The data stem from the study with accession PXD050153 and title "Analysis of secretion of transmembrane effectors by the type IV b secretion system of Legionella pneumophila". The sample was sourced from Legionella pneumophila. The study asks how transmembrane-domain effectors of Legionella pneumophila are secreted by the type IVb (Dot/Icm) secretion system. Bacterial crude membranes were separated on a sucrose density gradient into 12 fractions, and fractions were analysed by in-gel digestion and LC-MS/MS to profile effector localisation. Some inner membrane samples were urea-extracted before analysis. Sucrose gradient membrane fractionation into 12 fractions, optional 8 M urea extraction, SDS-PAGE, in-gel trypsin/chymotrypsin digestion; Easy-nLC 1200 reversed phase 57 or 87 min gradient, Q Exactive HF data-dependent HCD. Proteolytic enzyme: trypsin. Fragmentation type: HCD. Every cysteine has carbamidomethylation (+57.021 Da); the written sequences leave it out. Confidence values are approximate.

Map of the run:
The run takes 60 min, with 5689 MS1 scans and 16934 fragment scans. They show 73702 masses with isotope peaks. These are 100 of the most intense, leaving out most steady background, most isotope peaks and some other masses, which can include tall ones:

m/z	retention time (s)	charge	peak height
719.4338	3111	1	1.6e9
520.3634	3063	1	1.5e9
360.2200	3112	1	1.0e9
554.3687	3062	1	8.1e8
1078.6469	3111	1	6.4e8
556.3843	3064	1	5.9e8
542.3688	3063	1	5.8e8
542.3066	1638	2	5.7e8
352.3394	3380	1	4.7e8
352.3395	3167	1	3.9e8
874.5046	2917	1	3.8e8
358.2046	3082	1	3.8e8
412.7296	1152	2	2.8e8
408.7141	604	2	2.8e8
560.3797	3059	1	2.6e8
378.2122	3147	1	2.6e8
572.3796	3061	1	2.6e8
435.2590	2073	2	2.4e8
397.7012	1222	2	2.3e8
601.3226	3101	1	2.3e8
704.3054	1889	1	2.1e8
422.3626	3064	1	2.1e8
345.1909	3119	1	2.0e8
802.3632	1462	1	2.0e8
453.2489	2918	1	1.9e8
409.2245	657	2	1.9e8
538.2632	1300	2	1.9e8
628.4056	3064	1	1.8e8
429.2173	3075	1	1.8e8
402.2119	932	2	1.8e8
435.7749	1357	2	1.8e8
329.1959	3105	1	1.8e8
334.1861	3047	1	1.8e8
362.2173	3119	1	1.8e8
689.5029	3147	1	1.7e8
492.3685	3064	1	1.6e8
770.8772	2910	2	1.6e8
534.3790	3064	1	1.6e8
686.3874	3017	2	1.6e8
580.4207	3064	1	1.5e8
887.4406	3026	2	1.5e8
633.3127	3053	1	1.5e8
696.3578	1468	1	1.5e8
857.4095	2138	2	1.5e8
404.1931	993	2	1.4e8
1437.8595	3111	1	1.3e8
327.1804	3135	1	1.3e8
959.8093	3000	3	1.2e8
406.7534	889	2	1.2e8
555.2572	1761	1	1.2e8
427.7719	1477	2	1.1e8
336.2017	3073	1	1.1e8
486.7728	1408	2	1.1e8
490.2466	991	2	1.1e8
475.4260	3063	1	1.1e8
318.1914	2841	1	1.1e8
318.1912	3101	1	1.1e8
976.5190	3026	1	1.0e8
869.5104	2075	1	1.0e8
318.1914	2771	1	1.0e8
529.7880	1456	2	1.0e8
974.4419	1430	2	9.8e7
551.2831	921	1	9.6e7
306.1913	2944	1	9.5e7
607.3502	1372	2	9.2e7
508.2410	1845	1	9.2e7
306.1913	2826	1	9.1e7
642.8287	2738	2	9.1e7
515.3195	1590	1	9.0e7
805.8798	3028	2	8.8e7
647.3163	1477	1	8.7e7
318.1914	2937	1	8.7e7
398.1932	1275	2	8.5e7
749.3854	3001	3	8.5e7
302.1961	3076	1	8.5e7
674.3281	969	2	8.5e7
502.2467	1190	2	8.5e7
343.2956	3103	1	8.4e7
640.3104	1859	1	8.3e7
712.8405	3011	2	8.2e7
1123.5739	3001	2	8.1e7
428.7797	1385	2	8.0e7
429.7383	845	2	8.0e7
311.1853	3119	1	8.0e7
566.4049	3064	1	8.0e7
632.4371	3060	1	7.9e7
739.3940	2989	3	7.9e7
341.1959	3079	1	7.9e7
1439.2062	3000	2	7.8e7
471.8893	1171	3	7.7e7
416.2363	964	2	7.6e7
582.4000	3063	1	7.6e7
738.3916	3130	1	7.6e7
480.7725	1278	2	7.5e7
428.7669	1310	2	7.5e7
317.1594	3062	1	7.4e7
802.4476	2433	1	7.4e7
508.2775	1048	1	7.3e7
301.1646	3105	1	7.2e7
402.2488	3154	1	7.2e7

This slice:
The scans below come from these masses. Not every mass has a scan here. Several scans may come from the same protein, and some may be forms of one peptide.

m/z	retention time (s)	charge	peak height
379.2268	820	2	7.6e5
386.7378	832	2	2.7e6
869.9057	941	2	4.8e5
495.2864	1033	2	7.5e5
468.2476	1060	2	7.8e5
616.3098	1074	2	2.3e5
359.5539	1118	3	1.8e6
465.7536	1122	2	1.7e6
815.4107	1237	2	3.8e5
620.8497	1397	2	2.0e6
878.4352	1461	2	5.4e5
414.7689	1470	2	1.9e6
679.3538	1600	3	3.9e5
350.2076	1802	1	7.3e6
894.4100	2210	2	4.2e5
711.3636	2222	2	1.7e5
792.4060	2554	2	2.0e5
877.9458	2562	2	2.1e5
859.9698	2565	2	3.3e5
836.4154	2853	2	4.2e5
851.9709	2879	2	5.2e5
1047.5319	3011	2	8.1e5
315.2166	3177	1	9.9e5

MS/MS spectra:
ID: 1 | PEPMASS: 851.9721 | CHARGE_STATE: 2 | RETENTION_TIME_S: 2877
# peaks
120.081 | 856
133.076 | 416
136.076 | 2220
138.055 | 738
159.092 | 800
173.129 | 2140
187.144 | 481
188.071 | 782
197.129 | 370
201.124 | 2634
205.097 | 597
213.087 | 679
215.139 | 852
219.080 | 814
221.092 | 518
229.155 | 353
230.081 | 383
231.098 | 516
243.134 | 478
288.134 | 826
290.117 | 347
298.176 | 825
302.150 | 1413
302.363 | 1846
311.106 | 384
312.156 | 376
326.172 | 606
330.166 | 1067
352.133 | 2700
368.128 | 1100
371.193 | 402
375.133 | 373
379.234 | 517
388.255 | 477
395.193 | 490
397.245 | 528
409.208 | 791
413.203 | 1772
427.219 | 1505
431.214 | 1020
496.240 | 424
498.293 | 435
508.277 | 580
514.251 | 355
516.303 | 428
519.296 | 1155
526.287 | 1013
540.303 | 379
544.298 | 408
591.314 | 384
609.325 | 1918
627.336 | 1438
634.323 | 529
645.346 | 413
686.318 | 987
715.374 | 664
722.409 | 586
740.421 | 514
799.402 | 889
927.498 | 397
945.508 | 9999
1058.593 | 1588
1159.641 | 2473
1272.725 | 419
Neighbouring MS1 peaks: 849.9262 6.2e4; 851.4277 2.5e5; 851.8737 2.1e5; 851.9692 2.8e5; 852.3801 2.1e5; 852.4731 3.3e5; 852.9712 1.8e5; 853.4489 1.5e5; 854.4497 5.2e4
Peak identities:
a2: 173.13
TL-CO internal: 187.14
TL-H2O internal: 197.13
b2: 201.12
ET-H2O internal: 213.09
TL internal: 215.14
ET internal: 231.10
LE internal: 243.13
b3-H2O: 312.16
b3: 330.17
DMQ internal: 375.13
y3: 388.26
b4-H2O: 413.20
PTLD internal: 427.22
b4: 431.21
a5: 516.30
y4: 519.30
b5-H2O: 526.29
b5: 544.30
b6-H2O: 627.34
y5: 634.32
b6: 645.35
PTLDMQ internal: 686.32
b7-H2O: 740.42
y8-H2O: 927.50
y8: 945.51
y9: 1058.59
y10: 1159.64
y11: 1272.73
Candidate: SLETLTIPTLDMQIK (confident)
From: Dot/Icm type IV secretion system effector LegC3/PpeA (legC3, A0AAP3HGB2)

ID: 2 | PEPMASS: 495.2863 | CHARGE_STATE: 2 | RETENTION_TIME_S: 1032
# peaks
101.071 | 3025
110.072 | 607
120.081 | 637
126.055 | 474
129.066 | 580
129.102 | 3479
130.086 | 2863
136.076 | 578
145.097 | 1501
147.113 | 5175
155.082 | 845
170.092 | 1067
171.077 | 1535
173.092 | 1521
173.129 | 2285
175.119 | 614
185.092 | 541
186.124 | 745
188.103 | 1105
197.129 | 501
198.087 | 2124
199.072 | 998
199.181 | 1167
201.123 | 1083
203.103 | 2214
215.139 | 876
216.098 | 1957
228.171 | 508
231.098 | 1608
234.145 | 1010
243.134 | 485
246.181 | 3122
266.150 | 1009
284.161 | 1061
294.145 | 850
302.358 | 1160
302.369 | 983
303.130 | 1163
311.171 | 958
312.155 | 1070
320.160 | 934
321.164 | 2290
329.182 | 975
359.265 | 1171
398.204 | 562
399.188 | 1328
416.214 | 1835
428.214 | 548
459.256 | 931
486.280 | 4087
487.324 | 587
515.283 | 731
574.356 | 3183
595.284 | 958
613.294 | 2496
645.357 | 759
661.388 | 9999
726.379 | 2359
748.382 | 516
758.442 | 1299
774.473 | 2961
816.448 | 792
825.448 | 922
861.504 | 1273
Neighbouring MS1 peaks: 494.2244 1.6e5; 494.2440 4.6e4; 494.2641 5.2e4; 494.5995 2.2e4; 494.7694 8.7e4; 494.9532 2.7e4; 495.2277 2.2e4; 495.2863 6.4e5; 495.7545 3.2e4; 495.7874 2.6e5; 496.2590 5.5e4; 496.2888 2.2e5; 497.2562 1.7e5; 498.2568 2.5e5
Peak identities:
a1: 101.07
y1-H2O: 129.10
y1-NH3: 130.09
y1: 147.11
SI-CO internal: 173.13
a2: 188.10
b2-H2O: 198.09
b2-NH3: 199.07
SI internal: 201.12
b2: 216.10
y2-H2O: 228.17
y2: 246.18
SSQ internal: 303.13
b3-H2O: 311.17
b3-NH3: 312.16
b3: 329.18
y3: 359.27
b4-H2O: 398.20
b4-NH3: 399.19
b4: 416.21
parent-H2O^2: 486.28
y4: 487.32
y5: 574.36
b6-H2O: 613.29
y6: 661.39
b7-H2O: 726.38
y7: 774.47
b8-H2O: 825.45
y8: 861.50
Candidate: QSISSQIVK (confident)
From: Dot/Icm type IV secretion system effector LegC3/PpeA (legC3, A0AAP3HGB2)

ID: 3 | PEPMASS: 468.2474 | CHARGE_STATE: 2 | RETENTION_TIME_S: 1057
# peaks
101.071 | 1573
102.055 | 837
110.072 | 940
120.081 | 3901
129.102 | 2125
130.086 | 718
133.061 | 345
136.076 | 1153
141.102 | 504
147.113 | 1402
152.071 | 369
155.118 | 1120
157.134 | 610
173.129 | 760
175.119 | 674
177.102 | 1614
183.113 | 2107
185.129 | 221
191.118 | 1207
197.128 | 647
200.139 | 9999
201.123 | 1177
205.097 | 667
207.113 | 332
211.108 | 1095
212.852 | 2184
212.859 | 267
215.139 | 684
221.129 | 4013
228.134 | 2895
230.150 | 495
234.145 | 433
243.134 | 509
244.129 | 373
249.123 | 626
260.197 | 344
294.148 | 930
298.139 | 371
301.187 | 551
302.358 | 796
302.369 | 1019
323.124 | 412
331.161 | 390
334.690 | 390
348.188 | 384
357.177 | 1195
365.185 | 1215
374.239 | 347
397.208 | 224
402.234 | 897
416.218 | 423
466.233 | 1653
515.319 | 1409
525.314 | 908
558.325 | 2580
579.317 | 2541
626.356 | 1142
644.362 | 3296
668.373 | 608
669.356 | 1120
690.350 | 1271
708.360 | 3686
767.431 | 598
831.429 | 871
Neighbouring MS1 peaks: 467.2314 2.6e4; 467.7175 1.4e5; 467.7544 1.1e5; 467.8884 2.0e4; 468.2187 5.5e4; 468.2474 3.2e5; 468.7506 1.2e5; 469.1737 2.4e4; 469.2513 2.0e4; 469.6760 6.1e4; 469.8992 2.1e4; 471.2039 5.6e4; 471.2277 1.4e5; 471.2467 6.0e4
Peak identities:
E immonium: 102.06
y1-H2O: 129.10
y1-NH3: 130.09
y1: 147.11
a2: 200.14
b2-NH3: 211.11
b2: 228.13
y2-CH4SO: 230.15
y2: 294.15
y3-CH4SO: 301.19
b3: 357.18
y3: 365.19
y4-CH4SO: 402.23
y4: 466.23
y5-CH4SO: 515.32
y5: 579.32
y6-CH4SO: 644.36
y6-H2O: 690.35
y6: 708.36
Candidate: NLELTAM(ox)K (confident)
From: Dot/Icm type IV secretion system effector LegC3/PpeA (legC3, A0AAP3HGB2)

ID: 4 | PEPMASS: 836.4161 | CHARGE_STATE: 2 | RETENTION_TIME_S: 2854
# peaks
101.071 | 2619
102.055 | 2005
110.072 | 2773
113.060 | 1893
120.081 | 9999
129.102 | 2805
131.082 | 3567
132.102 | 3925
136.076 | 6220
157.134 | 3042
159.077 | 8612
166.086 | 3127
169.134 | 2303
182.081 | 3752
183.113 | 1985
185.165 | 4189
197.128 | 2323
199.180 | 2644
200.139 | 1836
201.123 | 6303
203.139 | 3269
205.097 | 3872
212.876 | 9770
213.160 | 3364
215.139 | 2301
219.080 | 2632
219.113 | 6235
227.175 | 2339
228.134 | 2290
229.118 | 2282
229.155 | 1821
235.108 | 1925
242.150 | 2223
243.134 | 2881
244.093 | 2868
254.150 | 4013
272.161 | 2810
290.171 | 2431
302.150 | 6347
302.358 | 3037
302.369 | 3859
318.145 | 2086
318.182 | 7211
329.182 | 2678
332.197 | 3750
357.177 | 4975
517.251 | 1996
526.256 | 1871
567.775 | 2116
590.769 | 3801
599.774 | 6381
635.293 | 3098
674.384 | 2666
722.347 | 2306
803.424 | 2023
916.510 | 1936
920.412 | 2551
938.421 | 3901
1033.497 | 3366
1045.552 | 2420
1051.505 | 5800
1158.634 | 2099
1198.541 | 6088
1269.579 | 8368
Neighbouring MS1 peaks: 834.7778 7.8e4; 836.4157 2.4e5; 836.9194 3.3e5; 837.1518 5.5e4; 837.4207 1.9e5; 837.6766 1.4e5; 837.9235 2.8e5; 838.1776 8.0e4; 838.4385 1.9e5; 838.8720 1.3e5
Peak identities:
Q immonium: 101.07
H immonium: 110.07
y1: 132.10
a2: 201.12
y2: 203.14
b2: 229.12
y3-H2O: 272.16
y3: 290.17
a3: 329.18
b3: 357.18
b9-H2O^2: 517.25
b9^2: 526.26
b10-H2O^2: 590.77
b10^2: 599.77
b11^2: 635.29
b6: 722.35
b8-H2O: 920.41
b8: 938.42
b9-H2O: 1033.50
y10-H2O: 1045.55
b9: 1051.51
b10: 1198.54
b11: 1269.58
Candidate: DIQDHLDTLM(ox)AISAL (confident)
From: histidine kinase (qseC, A0A129BKN8)

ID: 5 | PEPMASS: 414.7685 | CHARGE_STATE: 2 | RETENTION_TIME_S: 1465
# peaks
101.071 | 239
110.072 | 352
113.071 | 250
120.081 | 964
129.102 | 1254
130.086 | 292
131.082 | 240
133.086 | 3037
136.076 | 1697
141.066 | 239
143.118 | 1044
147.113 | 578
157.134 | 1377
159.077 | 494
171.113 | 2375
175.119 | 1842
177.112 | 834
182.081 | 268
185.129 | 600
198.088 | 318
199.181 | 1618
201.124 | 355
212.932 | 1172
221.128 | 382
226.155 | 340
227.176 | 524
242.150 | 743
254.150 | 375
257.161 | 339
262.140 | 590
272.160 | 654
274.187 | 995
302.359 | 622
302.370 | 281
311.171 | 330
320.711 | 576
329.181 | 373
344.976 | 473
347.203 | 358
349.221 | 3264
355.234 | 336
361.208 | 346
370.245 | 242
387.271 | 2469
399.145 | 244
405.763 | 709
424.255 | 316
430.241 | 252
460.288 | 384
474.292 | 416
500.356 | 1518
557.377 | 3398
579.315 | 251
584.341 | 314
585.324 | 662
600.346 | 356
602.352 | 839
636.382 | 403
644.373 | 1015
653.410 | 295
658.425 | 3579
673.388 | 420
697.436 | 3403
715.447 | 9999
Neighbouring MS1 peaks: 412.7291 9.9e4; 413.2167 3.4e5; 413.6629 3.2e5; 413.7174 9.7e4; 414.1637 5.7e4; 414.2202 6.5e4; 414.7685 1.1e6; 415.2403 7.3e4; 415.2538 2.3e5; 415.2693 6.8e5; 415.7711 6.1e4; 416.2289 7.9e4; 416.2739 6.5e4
Peak identities:
GT-CO internal: 131.08
GT-H2O internal: 141.07
a2: 143.12
GT internal: 159.08
b2: 171.11
y1: 175.12
LI-CO internal: 199.18
LI internal: 227.18
b3-H2O: 254.15
y2-NH3: 257.16
b3: 272.16
y2: 274.19
b4-H2O: 311.17
y6-H2O^2: 320.71
b4: 329.18
y7-H2O^2: 349.22
y3-NH3: 370.25
y3: 387.27
parent-H2O^2: 405.76
b5-H2O: 424.26
y4: 500.36
y5: 557.38
y6: 658.43
y7-H2O: 697.44
y7: 715.45
Candidate: IGTGLIVR (confident)
From: histidine kinase (qseC, A0A129BKN8)

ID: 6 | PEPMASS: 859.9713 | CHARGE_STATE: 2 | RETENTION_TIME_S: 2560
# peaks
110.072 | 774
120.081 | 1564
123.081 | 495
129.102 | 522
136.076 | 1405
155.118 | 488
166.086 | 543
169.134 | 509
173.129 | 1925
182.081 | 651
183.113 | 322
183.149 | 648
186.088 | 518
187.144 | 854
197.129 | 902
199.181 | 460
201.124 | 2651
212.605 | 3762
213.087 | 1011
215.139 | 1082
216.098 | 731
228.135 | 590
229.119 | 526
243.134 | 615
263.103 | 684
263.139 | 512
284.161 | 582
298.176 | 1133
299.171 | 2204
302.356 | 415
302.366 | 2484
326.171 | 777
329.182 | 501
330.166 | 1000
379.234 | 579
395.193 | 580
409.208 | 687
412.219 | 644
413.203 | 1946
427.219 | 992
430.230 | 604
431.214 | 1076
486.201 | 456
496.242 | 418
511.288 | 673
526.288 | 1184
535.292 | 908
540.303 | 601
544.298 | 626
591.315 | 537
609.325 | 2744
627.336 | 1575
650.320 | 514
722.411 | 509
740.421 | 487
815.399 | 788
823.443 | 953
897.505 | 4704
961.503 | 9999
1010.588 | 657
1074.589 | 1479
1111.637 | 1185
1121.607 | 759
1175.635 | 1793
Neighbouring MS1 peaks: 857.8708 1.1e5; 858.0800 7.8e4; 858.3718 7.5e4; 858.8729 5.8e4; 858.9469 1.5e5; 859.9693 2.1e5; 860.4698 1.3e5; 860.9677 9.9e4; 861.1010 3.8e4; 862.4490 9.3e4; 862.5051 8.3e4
Relative to scan 1, the neutral mass is about 16.00 Da heavier. Shared peaks include that scan's b2, b3, b4 and b5. Moved by the same mass: scan 1's y4 to 535.29, y5 to 650.32, y8 to 961.50, y9 to 1074.59, y10 to 1175.64.
Peak identities:
y1-H2O: 129.10
a2: 173.13
b2-H2O: 183.11
b2: 201.12
b3: 330.17
b4-H2O: 413.20
PTLD internal: 427.22
b4: 431.21
b5-H2O: 526.29
y4: 535.29
b5: 544.30
b6-H2O: 627.34
y5: 650.32
b7-H2O: 740.42
y8-CH4SO: 897.51
y8: 961.50
y9-CH4SO: 1010.59
y9: 1074.59
y10-CH4SO: 1111.64
y10: 1175.64
Candidate: SLETLTIPTLDM(ox)QIK (confident)
From: Dot/Icm type IV secretion system effector LegC3/PpeA (legC3, A0AAP3HGB2)

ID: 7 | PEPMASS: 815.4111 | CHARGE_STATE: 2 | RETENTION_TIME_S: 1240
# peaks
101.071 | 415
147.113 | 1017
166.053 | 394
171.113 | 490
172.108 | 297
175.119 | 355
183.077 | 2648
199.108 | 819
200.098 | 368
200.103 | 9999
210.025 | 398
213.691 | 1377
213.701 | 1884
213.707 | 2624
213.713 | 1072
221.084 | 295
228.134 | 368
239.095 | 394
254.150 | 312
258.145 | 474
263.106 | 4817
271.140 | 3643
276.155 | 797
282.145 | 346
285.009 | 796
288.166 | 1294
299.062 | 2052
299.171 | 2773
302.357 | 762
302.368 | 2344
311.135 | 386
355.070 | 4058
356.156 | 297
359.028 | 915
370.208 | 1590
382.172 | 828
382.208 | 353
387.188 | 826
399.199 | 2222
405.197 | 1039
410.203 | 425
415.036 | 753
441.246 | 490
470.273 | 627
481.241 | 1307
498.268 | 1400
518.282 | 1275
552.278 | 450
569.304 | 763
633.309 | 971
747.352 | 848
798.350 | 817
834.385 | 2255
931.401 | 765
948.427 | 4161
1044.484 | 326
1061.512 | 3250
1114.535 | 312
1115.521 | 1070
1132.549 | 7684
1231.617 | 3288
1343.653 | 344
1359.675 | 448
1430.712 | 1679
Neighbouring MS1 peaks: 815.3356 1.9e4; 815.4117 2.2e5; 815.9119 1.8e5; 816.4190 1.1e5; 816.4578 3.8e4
Peak identities:
Q immonium: 101.07
y1: 147.11
VA internal: 171.11
a2: 172.11
b2-NH3: 183.08
b2: 200.10
QV internal: 228.13
y2-H2O: 258.15
b3: 271.14
y2: 276.16
AQV internal: 299.17
AQVA internal: 370.21
b4-NH3: 382.17
y3-H2O: 387.19
b4: 399.20
y3: 405.20
a5: 470.27
b5-NH3: 481.24
b5: 498.27
y4: 518.28
b6-NH3: 552.28
b6: 569.30
y5: 633.31
y6: 747.35
y7: 834.39
y8-NH3: 931.40
y8: 948.43
y9-NH3: 1044.48
y9: 1061.51
y10-H2O: 1114.54
y10-NH3: 1115.52
y10: 1132.55
y11: 1231.62
y12: 1359.68
y13: 1430.71
Candidate: AQAQVALNSNDIEEK (confident)
From: histidine kinase (qseC, A0A129BKN8)

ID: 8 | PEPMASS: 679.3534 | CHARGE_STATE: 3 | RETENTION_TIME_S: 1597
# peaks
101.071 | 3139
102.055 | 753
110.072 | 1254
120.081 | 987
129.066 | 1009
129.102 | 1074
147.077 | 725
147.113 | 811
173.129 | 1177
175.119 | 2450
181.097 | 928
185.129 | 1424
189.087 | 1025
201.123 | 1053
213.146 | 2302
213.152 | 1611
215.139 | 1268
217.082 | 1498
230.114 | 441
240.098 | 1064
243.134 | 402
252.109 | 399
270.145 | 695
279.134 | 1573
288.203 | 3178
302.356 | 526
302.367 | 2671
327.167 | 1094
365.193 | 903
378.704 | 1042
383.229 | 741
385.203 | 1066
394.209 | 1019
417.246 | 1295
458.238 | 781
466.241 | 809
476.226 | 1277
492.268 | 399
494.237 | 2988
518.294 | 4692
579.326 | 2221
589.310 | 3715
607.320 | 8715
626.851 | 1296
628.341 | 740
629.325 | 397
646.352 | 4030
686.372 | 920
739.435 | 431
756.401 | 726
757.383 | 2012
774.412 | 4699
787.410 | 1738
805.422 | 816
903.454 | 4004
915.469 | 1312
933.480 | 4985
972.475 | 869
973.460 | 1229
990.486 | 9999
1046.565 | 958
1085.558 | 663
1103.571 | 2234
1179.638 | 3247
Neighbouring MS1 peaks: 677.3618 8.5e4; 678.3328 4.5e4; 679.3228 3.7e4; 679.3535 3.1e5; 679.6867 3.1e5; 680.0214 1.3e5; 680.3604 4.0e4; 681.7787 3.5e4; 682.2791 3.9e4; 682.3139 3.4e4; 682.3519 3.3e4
Peak identities:
Q immonium: 101.07
a1: 102.06
H immonium: 110.07
IS-CO internal: 173.13
y1: 175.12
SE-CO internal: 189.09
IS internal: 201.12
a2: 215.14
SE internal: 217.08
TQ internal: 230.11
b2: 243.13
NH internal: 252.11
y2: 288.20
PTQ internal: 327.17
LNH internal: 365.19
y6-H2O^2: 378.70
b7-H2O^2: 394.21
y3: 417.25
b8-H2O^2: 458.24
a4: 466.24
b4-H2O: 476.23
b4: 494.24
y4: 518.29
a5: 579.33
b5-H2O: 589.31
b5: 607.32
y5-H2O: 628.34
y5-NH3: 629.33
y5: 646.35
y6-H2O: 756.40
y6-NH3: 757.38
y6: 774.41
b7-H2O: 787.41
b7: 805.42
y7: 903.45
b8-H2O: 915.47
b8: 933.48
y8-H2O: 972.48
y8-NH3: 973.46
y8: 990.49
b9: 1046.57
y9-H2O: 1085.56
y9: 1103.57
Candidate: ELNHIPTQISEQQTELR (confident)
From: Dot/Icm type IV secretion system effector LegC3/PpeA (legC3, A0AAP3HGB2)

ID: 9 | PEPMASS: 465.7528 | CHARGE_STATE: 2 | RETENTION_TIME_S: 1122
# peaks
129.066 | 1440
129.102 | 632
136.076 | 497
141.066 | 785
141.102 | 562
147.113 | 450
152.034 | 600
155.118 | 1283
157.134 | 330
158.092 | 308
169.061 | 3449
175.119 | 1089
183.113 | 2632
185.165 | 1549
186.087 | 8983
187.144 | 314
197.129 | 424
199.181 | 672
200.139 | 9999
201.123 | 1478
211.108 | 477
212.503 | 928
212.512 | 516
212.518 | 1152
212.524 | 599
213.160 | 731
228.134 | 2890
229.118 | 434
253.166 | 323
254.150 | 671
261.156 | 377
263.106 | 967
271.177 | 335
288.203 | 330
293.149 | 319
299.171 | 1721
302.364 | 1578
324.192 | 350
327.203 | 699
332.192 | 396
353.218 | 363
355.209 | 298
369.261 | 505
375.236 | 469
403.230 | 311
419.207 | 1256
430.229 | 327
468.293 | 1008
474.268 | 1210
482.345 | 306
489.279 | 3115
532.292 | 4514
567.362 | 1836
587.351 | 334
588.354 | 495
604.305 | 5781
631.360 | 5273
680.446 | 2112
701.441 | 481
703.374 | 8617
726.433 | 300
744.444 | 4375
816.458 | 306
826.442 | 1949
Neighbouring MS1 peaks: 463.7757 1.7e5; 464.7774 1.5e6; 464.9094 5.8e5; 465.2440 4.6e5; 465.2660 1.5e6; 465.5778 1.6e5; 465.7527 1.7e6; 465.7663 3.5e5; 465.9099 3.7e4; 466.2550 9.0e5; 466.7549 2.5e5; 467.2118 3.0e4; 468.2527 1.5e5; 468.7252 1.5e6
Peak identities:
y1-NH3: 158.09
y1: 175.12
a2: 200.14
b2-NH3: 211.11
b2: 228.13
y2-NH3: 271.18
y2: 288.20
b3: 327.20
y3: 375.24
y4: 489.28
y5: 604.31
y6: 703.37
y7: 816.46
Candidate: NLVDNSIR (confident)
From: histidine kinase (qseC, A0A129BKN8)

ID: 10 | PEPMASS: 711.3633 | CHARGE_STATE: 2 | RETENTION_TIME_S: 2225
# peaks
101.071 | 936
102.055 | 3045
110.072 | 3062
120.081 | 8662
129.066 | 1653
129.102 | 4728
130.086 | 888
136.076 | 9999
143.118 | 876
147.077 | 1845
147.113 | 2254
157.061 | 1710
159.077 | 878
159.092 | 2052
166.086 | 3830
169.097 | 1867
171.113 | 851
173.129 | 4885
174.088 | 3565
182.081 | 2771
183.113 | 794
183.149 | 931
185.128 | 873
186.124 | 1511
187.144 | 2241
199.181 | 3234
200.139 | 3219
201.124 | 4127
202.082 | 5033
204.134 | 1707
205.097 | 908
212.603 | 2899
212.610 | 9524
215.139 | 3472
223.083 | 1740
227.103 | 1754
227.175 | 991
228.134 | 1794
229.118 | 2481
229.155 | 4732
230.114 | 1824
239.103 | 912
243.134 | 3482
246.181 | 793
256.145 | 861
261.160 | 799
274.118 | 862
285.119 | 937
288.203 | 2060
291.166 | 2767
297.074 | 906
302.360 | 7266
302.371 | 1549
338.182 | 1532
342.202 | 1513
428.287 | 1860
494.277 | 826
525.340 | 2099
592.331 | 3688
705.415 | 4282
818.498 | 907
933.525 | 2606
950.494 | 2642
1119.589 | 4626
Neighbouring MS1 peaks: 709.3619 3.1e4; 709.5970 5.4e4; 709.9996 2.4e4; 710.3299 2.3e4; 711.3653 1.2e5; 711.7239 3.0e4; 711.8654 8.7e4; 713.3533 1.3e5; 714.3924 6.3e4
Peak identities:
E immonium: 102.06
y1-H2O: 129.10
y1-NH3: 130.09
y1: 147.11
a2: 174.09
y2-H2O: 186.12
b2: 202.08
y2: 204.13
b3-H2O: 285.12
y3: 291.17
DIL internal: 342.20
y6: 592.33
y7: 705.42
y8: 818.50
y9: 933.53
y11: 1119.59
Candidate: NSTGEDILSTLSGK (confident)
From: Dot/Icm type IV secretion system effector LegC3/PpeA (legC3, A0AAP3HGB2)

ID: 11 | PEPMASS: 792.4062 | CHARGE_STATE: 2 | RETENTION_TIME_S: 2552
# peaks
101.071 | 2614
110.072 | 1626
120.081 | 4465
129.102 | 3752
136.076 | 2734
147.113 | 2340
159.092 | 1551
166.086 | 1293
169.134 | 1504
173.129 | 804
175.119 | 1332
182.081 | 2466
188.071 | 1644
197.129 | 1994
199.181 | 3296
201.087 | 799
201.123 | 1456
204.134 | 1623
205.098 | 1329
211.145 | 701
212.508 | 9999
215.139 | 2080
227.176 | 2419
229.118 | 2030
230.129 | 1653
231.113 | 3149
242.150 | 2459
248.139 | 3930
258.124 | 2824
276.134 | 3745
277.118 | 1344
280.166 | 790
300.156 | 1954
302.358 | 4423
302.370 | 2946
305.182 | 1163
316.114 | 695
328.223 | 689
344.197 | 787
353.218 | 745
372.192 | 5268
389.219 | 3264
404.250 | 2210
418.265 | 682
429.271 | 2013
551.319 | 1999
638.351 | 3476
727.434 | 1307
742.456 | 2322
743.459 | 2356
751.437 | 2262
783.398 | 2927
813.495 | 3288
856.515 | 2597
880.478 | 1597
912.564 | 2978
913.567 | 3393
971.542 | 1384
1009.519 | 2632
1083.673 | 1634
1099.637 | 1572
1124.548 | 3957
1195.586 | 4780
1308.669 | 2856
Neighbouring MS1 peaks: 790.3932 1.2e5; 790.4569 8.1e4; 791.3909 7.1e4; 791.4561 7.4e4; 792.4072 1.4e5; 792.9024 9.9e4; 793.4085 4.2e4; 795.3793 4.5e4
Peak identities:
a1: 101.07
F immonium: 120.08
y1-H2O: 129.10
y1: 147.11
a2: 248.14
b2-H2O: 258.12
b2: 276.13
LAD internal: 300.16
ADE internal: 316.11
b3-NH3: 372.19
b3: 389.22
y4: 404.25
y5: 551.32
y6: 638.35
y7: 751.44
parent-H2O^2: 783.40
y8: 880.48
y9: 1009.52
y10: 1124.55
y11: 1195.59
y12: 1308.67
Candidate: QFLADEELSFSGLK (confident)
From: Dot/Icm type IV secretion system effector LegC3/PpeA (legC3, A0AAP3HGB2)

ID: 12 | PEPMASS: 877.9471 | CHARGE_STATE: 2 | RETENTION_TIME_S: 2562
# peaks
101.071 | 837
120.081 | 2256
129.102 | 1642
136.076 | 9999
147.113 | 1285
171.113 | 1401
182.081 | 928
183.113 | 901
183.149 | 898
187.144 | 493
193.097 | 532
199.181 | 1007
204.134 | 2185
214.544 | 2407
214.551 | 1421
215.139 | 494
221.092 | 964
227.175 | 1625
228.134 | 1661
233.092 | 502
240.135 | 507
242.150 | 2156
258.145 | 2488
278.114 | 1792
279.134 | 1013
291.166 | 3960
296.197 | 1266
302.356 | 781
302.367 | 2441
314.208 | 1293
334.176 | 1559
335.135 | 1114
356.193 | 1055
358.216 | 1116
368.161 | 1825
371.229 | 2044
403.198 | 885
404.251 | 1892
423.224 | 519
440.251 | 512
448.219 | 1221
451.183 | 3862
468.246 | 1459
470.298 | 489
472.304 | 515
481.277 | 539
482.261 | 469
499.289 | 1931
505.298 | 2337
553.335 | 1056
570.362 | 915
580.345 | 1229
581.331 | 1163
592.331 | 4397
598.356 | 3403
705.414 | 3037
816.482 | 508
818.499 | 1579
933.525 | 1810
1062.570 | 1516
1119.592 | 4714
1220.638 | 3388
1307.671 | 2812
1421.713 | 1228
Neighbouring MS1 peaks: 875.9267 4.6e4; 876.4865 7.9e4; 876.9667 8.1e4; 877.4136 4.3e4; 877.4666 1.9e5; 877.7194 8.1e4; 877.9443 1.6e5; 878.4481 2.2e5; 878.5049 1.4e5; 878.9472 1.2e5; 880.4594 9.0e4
Compared with scan 10, the neutral mass is about 333.17 Da heavier. Recurring here: that scan's y1, y2, y3, y6, y7, y8, y9 and y11.
Peak identities:
y1-H2O: 129.10
Y immonium: 136.08
y1: 147.11
b2: 171.11
TL-CO internal: 187.14
GY-CO internal: 193.10
IL-CO internal: 199.18
y2: 204.13
TL internal: 215.14
GY internal: 221.09
IL internal: 227.18
LSG-H2O internal: 240.14
LSG internal: 258.15
YN internal: 278.11
y3: 291.17
ILS-H2O internal: 296.20
ILS internal: 314.21
b3: 334.18
GYN internal: 335.14
y4: 404.25
b4: 448.22
y5: 505.30
y6: 592.33
y7: 705.41
y8: 818.50
y9: 933.53
y10: 1062.57
y11: 1119.59
y12: 1220.64
y13: 1307.67
y14: 1421.71
Candidate: IGYNSTGEDILSTLSGK (confident)
From: Dot/Icm type IV secretion system effector LegC3/PpeA (legC3, A0AAP3HGB2)

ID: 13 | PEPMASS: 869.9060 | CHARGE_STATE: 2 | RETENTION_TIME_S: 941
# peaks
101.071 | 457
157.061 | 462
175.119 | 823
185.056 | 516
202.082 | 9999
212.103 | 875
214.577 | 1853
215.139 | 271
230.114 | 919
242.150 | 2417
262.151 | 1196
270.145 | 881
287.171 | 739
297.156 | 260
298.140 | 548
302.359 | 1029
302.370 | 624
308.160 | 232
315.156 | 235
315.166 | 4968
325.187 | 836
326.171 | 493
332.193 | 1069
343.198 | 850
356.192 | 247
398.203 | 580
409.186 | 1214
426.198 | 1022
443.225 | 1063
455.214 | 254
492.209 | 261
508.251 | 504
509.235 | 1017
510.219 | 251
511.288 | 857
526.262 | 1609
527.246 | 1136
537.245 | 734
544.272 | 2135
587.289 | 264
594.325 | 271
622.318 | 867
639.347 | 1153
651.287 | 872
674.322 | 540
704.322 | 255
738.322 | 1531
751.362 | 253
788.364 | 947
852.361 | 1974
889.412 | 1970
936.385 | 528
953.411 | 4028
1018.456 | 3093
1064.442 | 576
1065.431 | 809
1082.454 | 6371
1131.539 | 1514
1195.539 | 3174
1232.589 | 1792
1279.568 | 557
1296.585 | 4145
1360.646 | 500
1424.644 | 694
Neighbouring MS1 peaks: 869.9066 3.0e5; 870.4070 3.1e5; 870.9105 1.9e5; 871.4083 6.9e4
Peak identities:
Q immonium: 101.07
y1: 175.12
b2-NH3: 185.06
b2: 202.08
QT-H2O internal: 212.10
TI internal: 215.14
QT internal: 230.11
LQ internal: 242.15
y2: 262.15
a3: 287.17
b3-H2O: 297.16
b3-NH3: 298.14
b3: 315.17
LQT-H2O internal: 325.19
LQT internal: 343.20
NLQ internal: 356.19
y3: 409.19
b4-NH3: 426.20
b4: 443.23
b5-H2O: 526.26
b5-NH3: 527.25
y4: 537.25
b5: 544.27
y5-CH4SO: 587.29
b6-H2O: 639.35
y5: 651.29
y6-CH4SO: 674.32
y6: 738.32
y7-CH4SO: 788.36
y7: 852.36
y8-CH4SO: 889.41
y8-NH3: 936.39
y8: 953.41
y9-CH4SO: 1018.46
y9-H2O: 1064.44
y9-NH3: 1065.43
y9: 1082.45
y10-CH4SO: 1131.54
y10: 1195.54
y11-CH4SO: 1232.59
y11-NH3: 1279.57
y11: 1296.59
y12-CH4SO: 1360.65
y12: 1424.64
Candidate: SNLQTIETNSNQM(ox)SR (confident)
From: Dot/Icm type IV secretion system effector LegC3/PpeA (legC3, A0AAP3HGB2)

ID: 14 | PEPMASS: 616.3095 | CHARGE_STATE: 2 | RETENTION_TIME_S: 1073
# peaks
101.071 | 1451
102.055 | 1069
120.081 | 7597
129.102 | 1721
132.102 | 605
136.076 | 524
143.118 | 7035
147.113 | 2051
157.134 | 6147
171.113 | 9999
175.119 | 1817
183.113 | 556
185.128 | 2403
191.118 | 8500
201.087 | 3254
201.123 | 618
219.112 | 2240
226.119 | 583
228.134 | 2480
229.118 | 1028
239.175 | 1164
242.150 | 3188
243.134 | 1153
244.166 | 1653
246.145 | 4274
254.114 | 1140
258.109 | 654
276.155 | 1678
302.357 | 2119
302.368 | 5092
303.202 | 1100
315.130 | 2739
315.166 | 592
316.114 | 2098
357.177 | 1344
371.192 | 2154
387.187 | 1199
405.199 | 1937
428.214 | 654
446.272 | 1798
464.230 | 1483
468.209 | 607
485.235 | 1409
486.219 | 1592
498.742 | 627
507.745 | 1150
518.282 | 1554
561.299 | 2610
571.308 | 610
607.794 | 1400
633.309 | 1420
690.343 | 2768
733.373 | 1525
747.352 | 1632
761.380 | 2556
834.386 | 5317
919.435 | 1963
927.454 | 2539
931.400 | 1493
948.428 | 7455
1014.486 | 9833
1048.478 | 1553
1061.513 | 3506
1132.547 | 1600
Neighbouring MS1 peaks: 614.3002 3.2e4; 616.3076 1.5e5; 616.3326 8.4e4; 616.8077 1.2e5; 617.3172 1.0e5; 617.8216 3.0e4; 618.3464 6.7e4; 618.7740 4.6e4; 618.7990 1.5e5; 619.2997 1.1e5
Relative to scan 7, the neutral mass is about 398.20 Da lighter. Recurring here: that scan's y3, y4, y5, y6, y7, y8, y9 and y10.
Peak identities:
E immonium: 102.06
y1-H2O: 129.10
a2: 143.12
y1: 147.11
b2: 171.11
y2: 276.16
LNS internal: 315.17
y3-H2O: 387.19
y3: 405.20
y4: 518.28
parent-NH3^2: 607.79
y5: 633.31
y6: 747.35
y7: 834.39
y8-NH3: 931.40
y8: 948.43
y9: 1061.51
y10: 1132.55
Candidate: VALNSNDIEEK (probable)
From: histidine kinase (qseC, A0A129BKN8)

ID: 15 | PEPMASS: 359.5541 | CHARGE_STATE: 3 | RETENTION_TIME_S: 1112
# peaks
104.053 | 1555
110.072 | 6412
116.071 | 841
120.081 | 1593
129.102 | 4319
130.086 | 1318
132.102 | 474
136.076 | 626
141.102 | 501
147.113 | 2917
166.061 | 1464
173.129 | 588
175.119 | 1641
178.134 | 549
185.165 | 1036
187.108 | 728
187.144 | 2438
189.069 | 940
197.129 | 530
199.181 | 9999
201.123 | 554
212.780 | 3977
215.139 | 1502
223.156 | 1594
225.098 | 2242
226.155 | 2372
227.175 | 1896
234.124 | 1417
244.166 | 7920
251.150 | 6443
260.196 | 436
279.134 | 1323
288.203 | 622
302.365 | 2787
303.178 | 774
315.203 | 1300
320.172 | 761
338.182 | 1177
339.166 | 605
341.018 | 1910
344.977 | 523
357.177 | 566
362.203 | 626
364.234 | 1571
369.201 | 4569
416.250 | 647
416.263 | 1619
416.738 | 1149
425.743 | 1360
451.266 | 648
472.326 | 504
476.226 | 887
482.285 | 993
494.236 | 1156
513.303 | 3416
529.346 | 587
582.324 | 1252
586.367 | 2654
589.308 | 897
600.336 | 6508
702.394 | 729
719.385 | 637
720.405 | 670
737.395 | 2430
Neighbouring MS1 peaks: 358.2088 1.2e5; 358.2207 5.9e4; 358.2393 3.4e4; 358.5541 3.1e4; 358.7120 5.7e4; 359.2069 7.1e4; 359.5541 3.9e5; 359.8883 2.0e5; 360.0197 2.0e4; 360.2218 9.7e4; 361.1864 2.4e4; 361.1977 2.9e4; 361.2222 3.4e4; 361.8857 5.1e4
Peak identities:
H immonium: 110.07
y1-H2O: 129.10
y1-NH3: 130.09
y1: 147.11
a2: 199.18
LH-CO internal: 223.16
HS internal: 225.10
y2-H2O: 226.16
b2: 227.18
y2: 244.17
LH internal: 251.15
y3: 315.20
LHS-H2O internal: 320.17
LHS internal: 338.18
SPTA internal: 357.18
LLH internal: 364.23
y7^2: 369.20
y4: 416.25
y8-H2O^2: 416.74
y8^2: 425.74
LLHS internal: 451.27
y9^2: 482.29
y5: 513.30
y6-H2O: 582.32
y6: 600.34
y7-H2O: 719.39
y7: 737.40
Candidate: LLLHSPTAPK (confident)
From: histidine kinase (qseC, A0A129BKN8)

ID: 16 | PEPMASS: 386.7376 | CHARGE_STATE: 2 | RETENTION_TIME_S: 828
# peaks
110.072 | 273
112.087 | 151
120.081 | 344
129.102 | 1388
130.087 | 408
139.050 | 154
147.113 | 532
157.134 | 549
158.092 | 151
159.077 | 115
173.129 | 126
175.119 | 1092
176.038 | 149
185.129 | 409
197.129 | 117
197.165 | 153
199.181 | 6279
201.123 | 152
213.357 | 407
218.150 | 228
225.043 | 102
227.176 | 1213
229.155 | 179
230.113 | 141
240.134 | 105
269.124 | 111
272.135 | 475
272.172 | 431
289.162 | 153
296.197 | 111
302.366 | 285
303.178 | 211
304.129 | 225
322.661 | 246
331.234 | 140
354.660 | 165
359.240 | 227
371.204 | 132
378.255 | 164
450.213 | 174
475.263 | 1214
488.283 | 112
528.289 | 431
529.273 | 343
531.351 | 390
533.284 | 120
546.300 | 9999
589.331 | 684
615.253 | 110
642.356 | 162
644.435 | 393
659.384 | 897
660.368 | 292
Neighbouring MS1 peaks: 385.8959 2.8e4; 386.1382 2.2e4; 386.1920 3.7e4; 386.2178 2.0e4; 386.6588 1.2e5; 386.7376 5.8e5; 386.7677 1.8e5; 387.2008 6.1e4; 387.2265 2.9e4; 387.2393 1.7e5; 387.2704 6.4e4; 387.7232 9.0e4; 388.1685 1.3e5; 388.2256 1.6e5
Peak identities:
R-NH3 immonium: 112.09
y1-NH3: 158.09
AS internal: 159.08
y1: 175.12
a2: 199.18
b2: 227.18
y2-NH3: 272.14
y2: 289.16
y3-NH3: 371.20
y4: 475.26
y5-H2O: 528.29
y5-NH3: 529.27
y5: 546.30
y6-NH3: 642.36
y6: 659.38
Candidate: LIASVNR (probable)
From: histidine kinase (qseC, A0A129BKN8)
Probable second peptide in the scan: LATEIAR (2+, m/z 387.23): b2 185.13, y3 359.24, y4 488.28, y5 589.33, y6 660.37

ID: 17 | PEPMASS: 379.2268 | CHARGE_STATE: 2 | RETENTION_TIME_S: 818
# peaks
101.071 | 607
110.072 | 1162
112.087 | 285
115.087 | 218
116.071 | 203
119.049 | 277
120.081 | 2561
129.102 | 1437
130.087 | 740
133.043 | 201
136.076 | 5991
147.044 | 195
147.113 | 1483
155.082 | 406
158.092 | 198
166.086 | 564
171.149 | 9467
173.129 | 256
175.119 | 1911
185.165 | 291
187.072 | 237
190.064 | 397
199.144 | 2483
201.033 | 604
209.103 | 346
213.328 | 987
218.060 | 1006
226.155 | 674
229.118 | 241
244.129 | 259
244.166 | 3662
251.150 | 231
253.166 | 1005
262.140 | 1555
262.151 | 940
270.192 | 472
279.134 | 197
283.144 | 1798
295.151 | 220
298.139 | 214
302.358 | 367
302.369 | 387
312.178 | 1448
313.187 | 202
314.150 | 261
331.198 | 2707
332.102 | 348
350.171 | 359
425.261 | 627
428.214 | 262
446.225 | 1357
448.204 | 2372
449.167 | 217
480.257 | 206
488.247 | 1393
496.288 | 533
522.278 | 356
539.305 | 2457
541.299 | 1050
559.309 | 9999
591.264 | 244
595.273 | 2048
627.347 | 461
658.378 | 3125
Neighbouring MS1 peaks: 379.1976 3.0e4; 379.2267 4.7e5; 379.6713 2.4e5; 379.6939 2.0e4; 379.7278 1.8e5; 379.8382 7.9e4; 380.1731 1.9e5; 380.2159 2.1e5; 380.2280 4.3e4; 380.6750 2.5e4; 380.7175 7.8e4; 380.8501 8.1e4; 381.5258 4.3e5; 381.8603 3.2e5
Peak identities:
y1-H2O: 129.10
y1-NH3: 130.09
y1: 147.11
a2: 171.15
b2: 199.14
y2-H2O: 226.16
LD internal: 229.12
y2: 244.17
y3-H2O: 313.19
y3: 331.20
y4-H2O: 428.21
y4: 446.23
y5-H2O: 541.30
y5: 559.31
y6: 658.38
Candidate: VVLDSPK (confident)
From: histidine kinase (qseC, A0A129BKN8)

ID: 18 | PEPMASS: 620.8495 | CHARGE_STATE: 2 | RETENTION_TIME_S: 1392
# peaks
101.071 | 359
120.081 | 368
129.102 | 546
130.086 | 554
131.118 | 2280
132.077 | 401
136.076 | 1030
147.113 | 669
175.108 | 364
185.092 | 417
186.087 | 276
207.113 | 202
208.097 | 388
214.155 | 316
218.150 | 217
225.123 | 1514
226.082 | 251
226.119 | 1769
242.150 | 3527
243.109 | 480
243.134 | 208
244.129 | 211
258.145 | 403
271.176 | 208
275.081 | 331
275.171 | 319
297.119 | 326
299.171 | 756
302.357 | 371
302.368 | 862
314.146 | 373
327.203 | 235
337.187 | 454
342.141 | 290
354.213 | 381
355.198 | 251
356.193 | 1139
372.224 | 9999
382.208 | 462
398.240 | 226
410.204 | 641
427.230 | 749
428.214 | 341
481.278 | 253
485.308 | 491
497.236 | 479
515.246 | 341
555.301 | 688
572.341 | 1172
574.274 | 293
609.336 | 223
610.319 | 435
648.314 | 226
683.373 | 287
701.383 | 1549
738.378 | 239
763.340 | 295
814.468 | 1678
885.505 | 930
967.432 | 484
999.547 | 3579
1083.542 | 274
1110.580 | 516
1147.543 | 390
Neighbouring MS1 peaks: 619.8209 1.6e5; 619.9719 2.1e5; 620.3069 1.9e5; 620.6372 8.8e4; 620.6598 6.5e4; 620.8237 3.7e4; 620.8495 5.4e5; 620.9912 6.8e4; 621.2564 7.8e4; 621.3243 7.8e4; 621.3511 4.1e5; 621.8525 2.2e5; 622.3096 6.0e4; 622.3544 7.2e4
Peak identities:
Q immonium: 101.07
y1-H2O: 129.10
y1-NH3: 130.09
y1: 147.11
NA internal: 186.09
a2: 214.16
b2-NH3: 225.12
PQ internal: 226.12
b2: 242.15
QN internal: 243.11
LE internal: 243.13
y2-NH3: 258.15
y2: 275.17
NAL internal: 299.17
QNA internal: 314.15
y3-H2O: 354.21
y3-NH3: 355.20
b3: 356.19
y3: 372.22
b4-NH3: 410.20
b4: 427.23
NALE internal: 428.21
y4: 485.31
y10-H2O^2: 555.30
y5: 572.34
y6-H2O: 683.37
y6: 701.38
b7-H2O: 738.38
y7: 814.47
y8: 885.51
y9: 999.55
y10-NH3: 1110.58
Candidate: IQNALESIPQK (confident)
From: histidine kinase (qseC, A0A129BKN8)

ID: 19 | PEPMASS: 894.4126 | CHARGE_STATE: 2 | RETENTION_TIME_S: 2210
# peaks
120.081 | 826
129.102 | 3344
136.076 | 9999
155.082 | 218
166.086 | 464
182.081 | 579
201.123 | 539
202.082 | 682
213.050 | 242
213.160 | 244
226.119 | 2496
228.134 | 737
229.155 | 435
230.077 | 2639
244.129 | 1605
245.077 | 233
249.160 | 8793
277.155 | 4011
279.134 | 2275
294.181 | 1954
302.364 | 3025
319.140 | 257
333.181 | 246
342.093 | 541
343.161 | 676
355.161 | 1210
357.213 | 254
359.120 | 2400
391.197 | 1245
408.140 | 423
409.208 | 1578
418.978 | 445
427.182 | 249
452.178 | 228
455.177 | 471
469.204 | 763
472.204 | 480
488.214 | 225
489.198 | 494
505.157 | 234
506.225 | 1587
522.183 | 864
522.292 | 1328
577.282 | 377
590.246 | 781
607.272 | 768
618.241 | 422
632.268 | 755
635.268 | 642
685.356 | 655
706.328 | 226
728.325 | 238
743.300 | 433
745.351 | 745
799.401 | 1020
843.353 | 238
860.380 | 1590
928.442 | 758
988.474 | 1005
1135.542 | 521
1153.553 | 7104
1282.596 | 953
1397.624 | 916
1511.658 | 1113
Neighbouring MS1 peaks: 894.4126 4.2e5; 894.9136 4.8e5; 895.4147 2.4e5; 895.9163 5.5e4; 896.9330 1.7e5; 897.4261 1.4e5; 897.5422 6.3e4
Peak identities:
F immonium: 120.08
Y immonium: 136.08
y1: 166.09
ND-CO internal: 202.08
PQ internal: 226.12
LN internal: 228.13
ND internal: 230.08
DK internal: 244.13
DE internal: 245.08
a2: 249.16
b2: 277.16
y2: 294.18
LND internal: 343.16
EPQ internal: 355.16
LDK internal: 357.21
NDE internal: 359.12
b3: 391.20
y3: 409.21
PQEN internal: 469.20
LNDE internal: 472.20
b4-H2O: 488.21
b4-NH3: 489.20
b4: 506.23
y4: 522.29
y9^2: 577.28
a5: 607.27
b5-NH3: 618.24
PQENY internal: 632.27
b5: 635.27
y5: 685.36
PQENYL internal: 745.35
y6: 799.40
b7-NH3: 843.35
b7: 860.38
y7: 928.44
y9-H2O: 1135.54
y9: 1153.55
y10: 1282.60
y11: 1397.62
y12: 1511.66
Candidate: YLNDEPQENYLDKF (confident)
From: histidine kinase (qseC, A0A129BKN8)

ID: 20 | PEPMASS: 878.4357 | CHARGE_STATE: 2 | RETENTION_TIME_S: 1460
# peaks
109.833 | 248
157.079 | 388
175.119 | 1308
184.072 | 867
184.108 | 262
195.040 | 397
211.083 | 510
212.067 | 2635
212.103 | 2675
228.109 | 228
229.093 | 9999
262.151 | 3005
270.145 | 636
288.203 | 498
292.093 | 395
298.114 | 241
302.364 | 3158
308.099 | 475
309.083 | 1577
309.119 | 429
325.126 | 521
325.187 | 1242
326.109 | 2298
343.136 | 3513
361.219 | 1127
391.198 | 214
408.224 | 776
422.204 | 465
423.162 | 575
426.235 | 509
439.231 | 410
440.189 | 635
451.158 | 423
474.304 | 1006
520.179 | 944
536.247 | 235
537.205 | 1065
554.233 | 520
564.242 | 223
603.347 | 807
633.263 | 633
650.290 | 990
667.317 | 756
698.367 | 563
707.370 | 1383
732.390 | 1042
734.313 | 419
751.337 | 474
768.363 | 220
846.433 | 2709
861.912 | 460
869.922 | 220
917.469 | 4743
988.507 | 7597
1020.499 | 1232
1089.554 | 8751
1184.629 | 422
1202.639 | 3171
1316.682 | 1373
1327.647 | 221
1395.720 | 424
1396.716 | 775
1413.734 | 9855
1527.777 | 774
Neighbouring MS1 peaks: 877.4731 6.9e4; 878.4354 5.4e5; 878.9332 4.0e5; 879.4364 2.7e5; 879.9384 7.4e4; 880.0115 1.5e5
Peak identities:
y1: 175.12
NP-CO internal: 184.11
b2-H2O: 211.08
b2-NH3: 212.07
NP internal: 212.10
b2: 229.09
y2: 262.15
b3-H2O: 325.13
PNL internal: 325.19
b3-NH3: 326.11
b3: 343.14
y3: 361.22
b4-NH3: 423.16
PNLT internal: 426.24
NPNL internal: 439.23
b4: 440.19
y4: 474.30
b5-NH3: 537.21
b5: 554.23
y5: 603.35
b6-NH3: 650.29
b6: 667.32
y13-H2O^2: 698.37
y13^2: 707.37
y6: 732.39
b7-NH3: 751.34
b7: 768.36
y7: 846.43
parent-NH3^2: 869.92
y8: 917.47
y9: 988.51
y10: 1089.55
y11-H2O: 1184.63
y11: 1202.64
y12: 1316.68
y13-H2O: 1395.72
y13-NH3: 1396.72
y13: 1413.73
y14: 1527.78
Candidate: NNNPNLTAANEELVSR (confident)
From: Dot/Icm type IV secretion system effector LegC3/PpeA (legC3, A0AAP3HGB2)

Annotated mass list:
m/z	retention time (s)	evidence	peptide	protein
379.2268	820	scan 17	VVLDSPK	qseC
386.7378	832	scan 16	LIASVNR	qseC
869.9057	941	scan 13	SNLQTIETNSNQM(ox)SR	legC3
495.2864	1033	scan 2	QSISSQIVK	legC3
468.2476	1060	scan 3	NLELTAM(ox)K	legC3
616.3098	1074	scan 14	VALNSNDIEEK	qseC
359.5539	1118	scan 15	LLLHSPTAPK	qseC
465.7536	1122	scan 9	NLVDNSIR	qseC
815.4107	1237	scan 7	AQAQVALNSNDIEEK	qseC
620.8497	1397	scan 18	IQNALESIPQK	qseC
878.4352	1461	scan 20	NNNPNLTAANEELVSR	legC3
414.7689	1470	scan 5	IGTGLIVR	qseC
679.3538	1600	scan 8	ELNHIPTQISEQQTELR	legC3
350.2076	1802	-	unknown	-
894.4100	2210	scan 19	YLNDEPQENYLDKF	qseC
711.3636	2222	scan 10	NSTGEDILSTLSGK	legC3
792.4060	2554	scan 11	QFLADEELSFSGLK	legC3
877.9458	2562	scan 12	IGYNSTGEDILSTLSGK	legC3
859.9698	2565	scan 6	SLETLTIPTLDM(ox)QIK	legC3
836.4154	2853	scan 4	DIQDHLDTLM(ox)AISAL	qseC
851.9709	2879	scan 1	SLETLTIPTLDMQIK	legC3
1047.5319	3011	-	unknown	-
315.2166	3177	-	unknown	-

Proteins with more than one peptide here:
- Scans 1, 2, 3, 6, 8, 10, 11, 12, 13 and 20: 9 peptides of Dot/Icm type IV secretion system effector LegC3/PpeA (legC3, A0AAP3HGB2). These scans cover residues 20-33, 104-120, 212-228, 315-323, 336-359, 442-456 and 463-477 of its 560 residues.
- Scans 4, 5, 7, 9, 14, 15, 16, 17, 18 and 19: 10 peptides of histidine kinase (qseC, A0A129BKN8). These scans cover residues 35-49, 67-77, 86-99, 110-119, 267-281, 288-294, 369-376 and 447-461 of its 471 residues.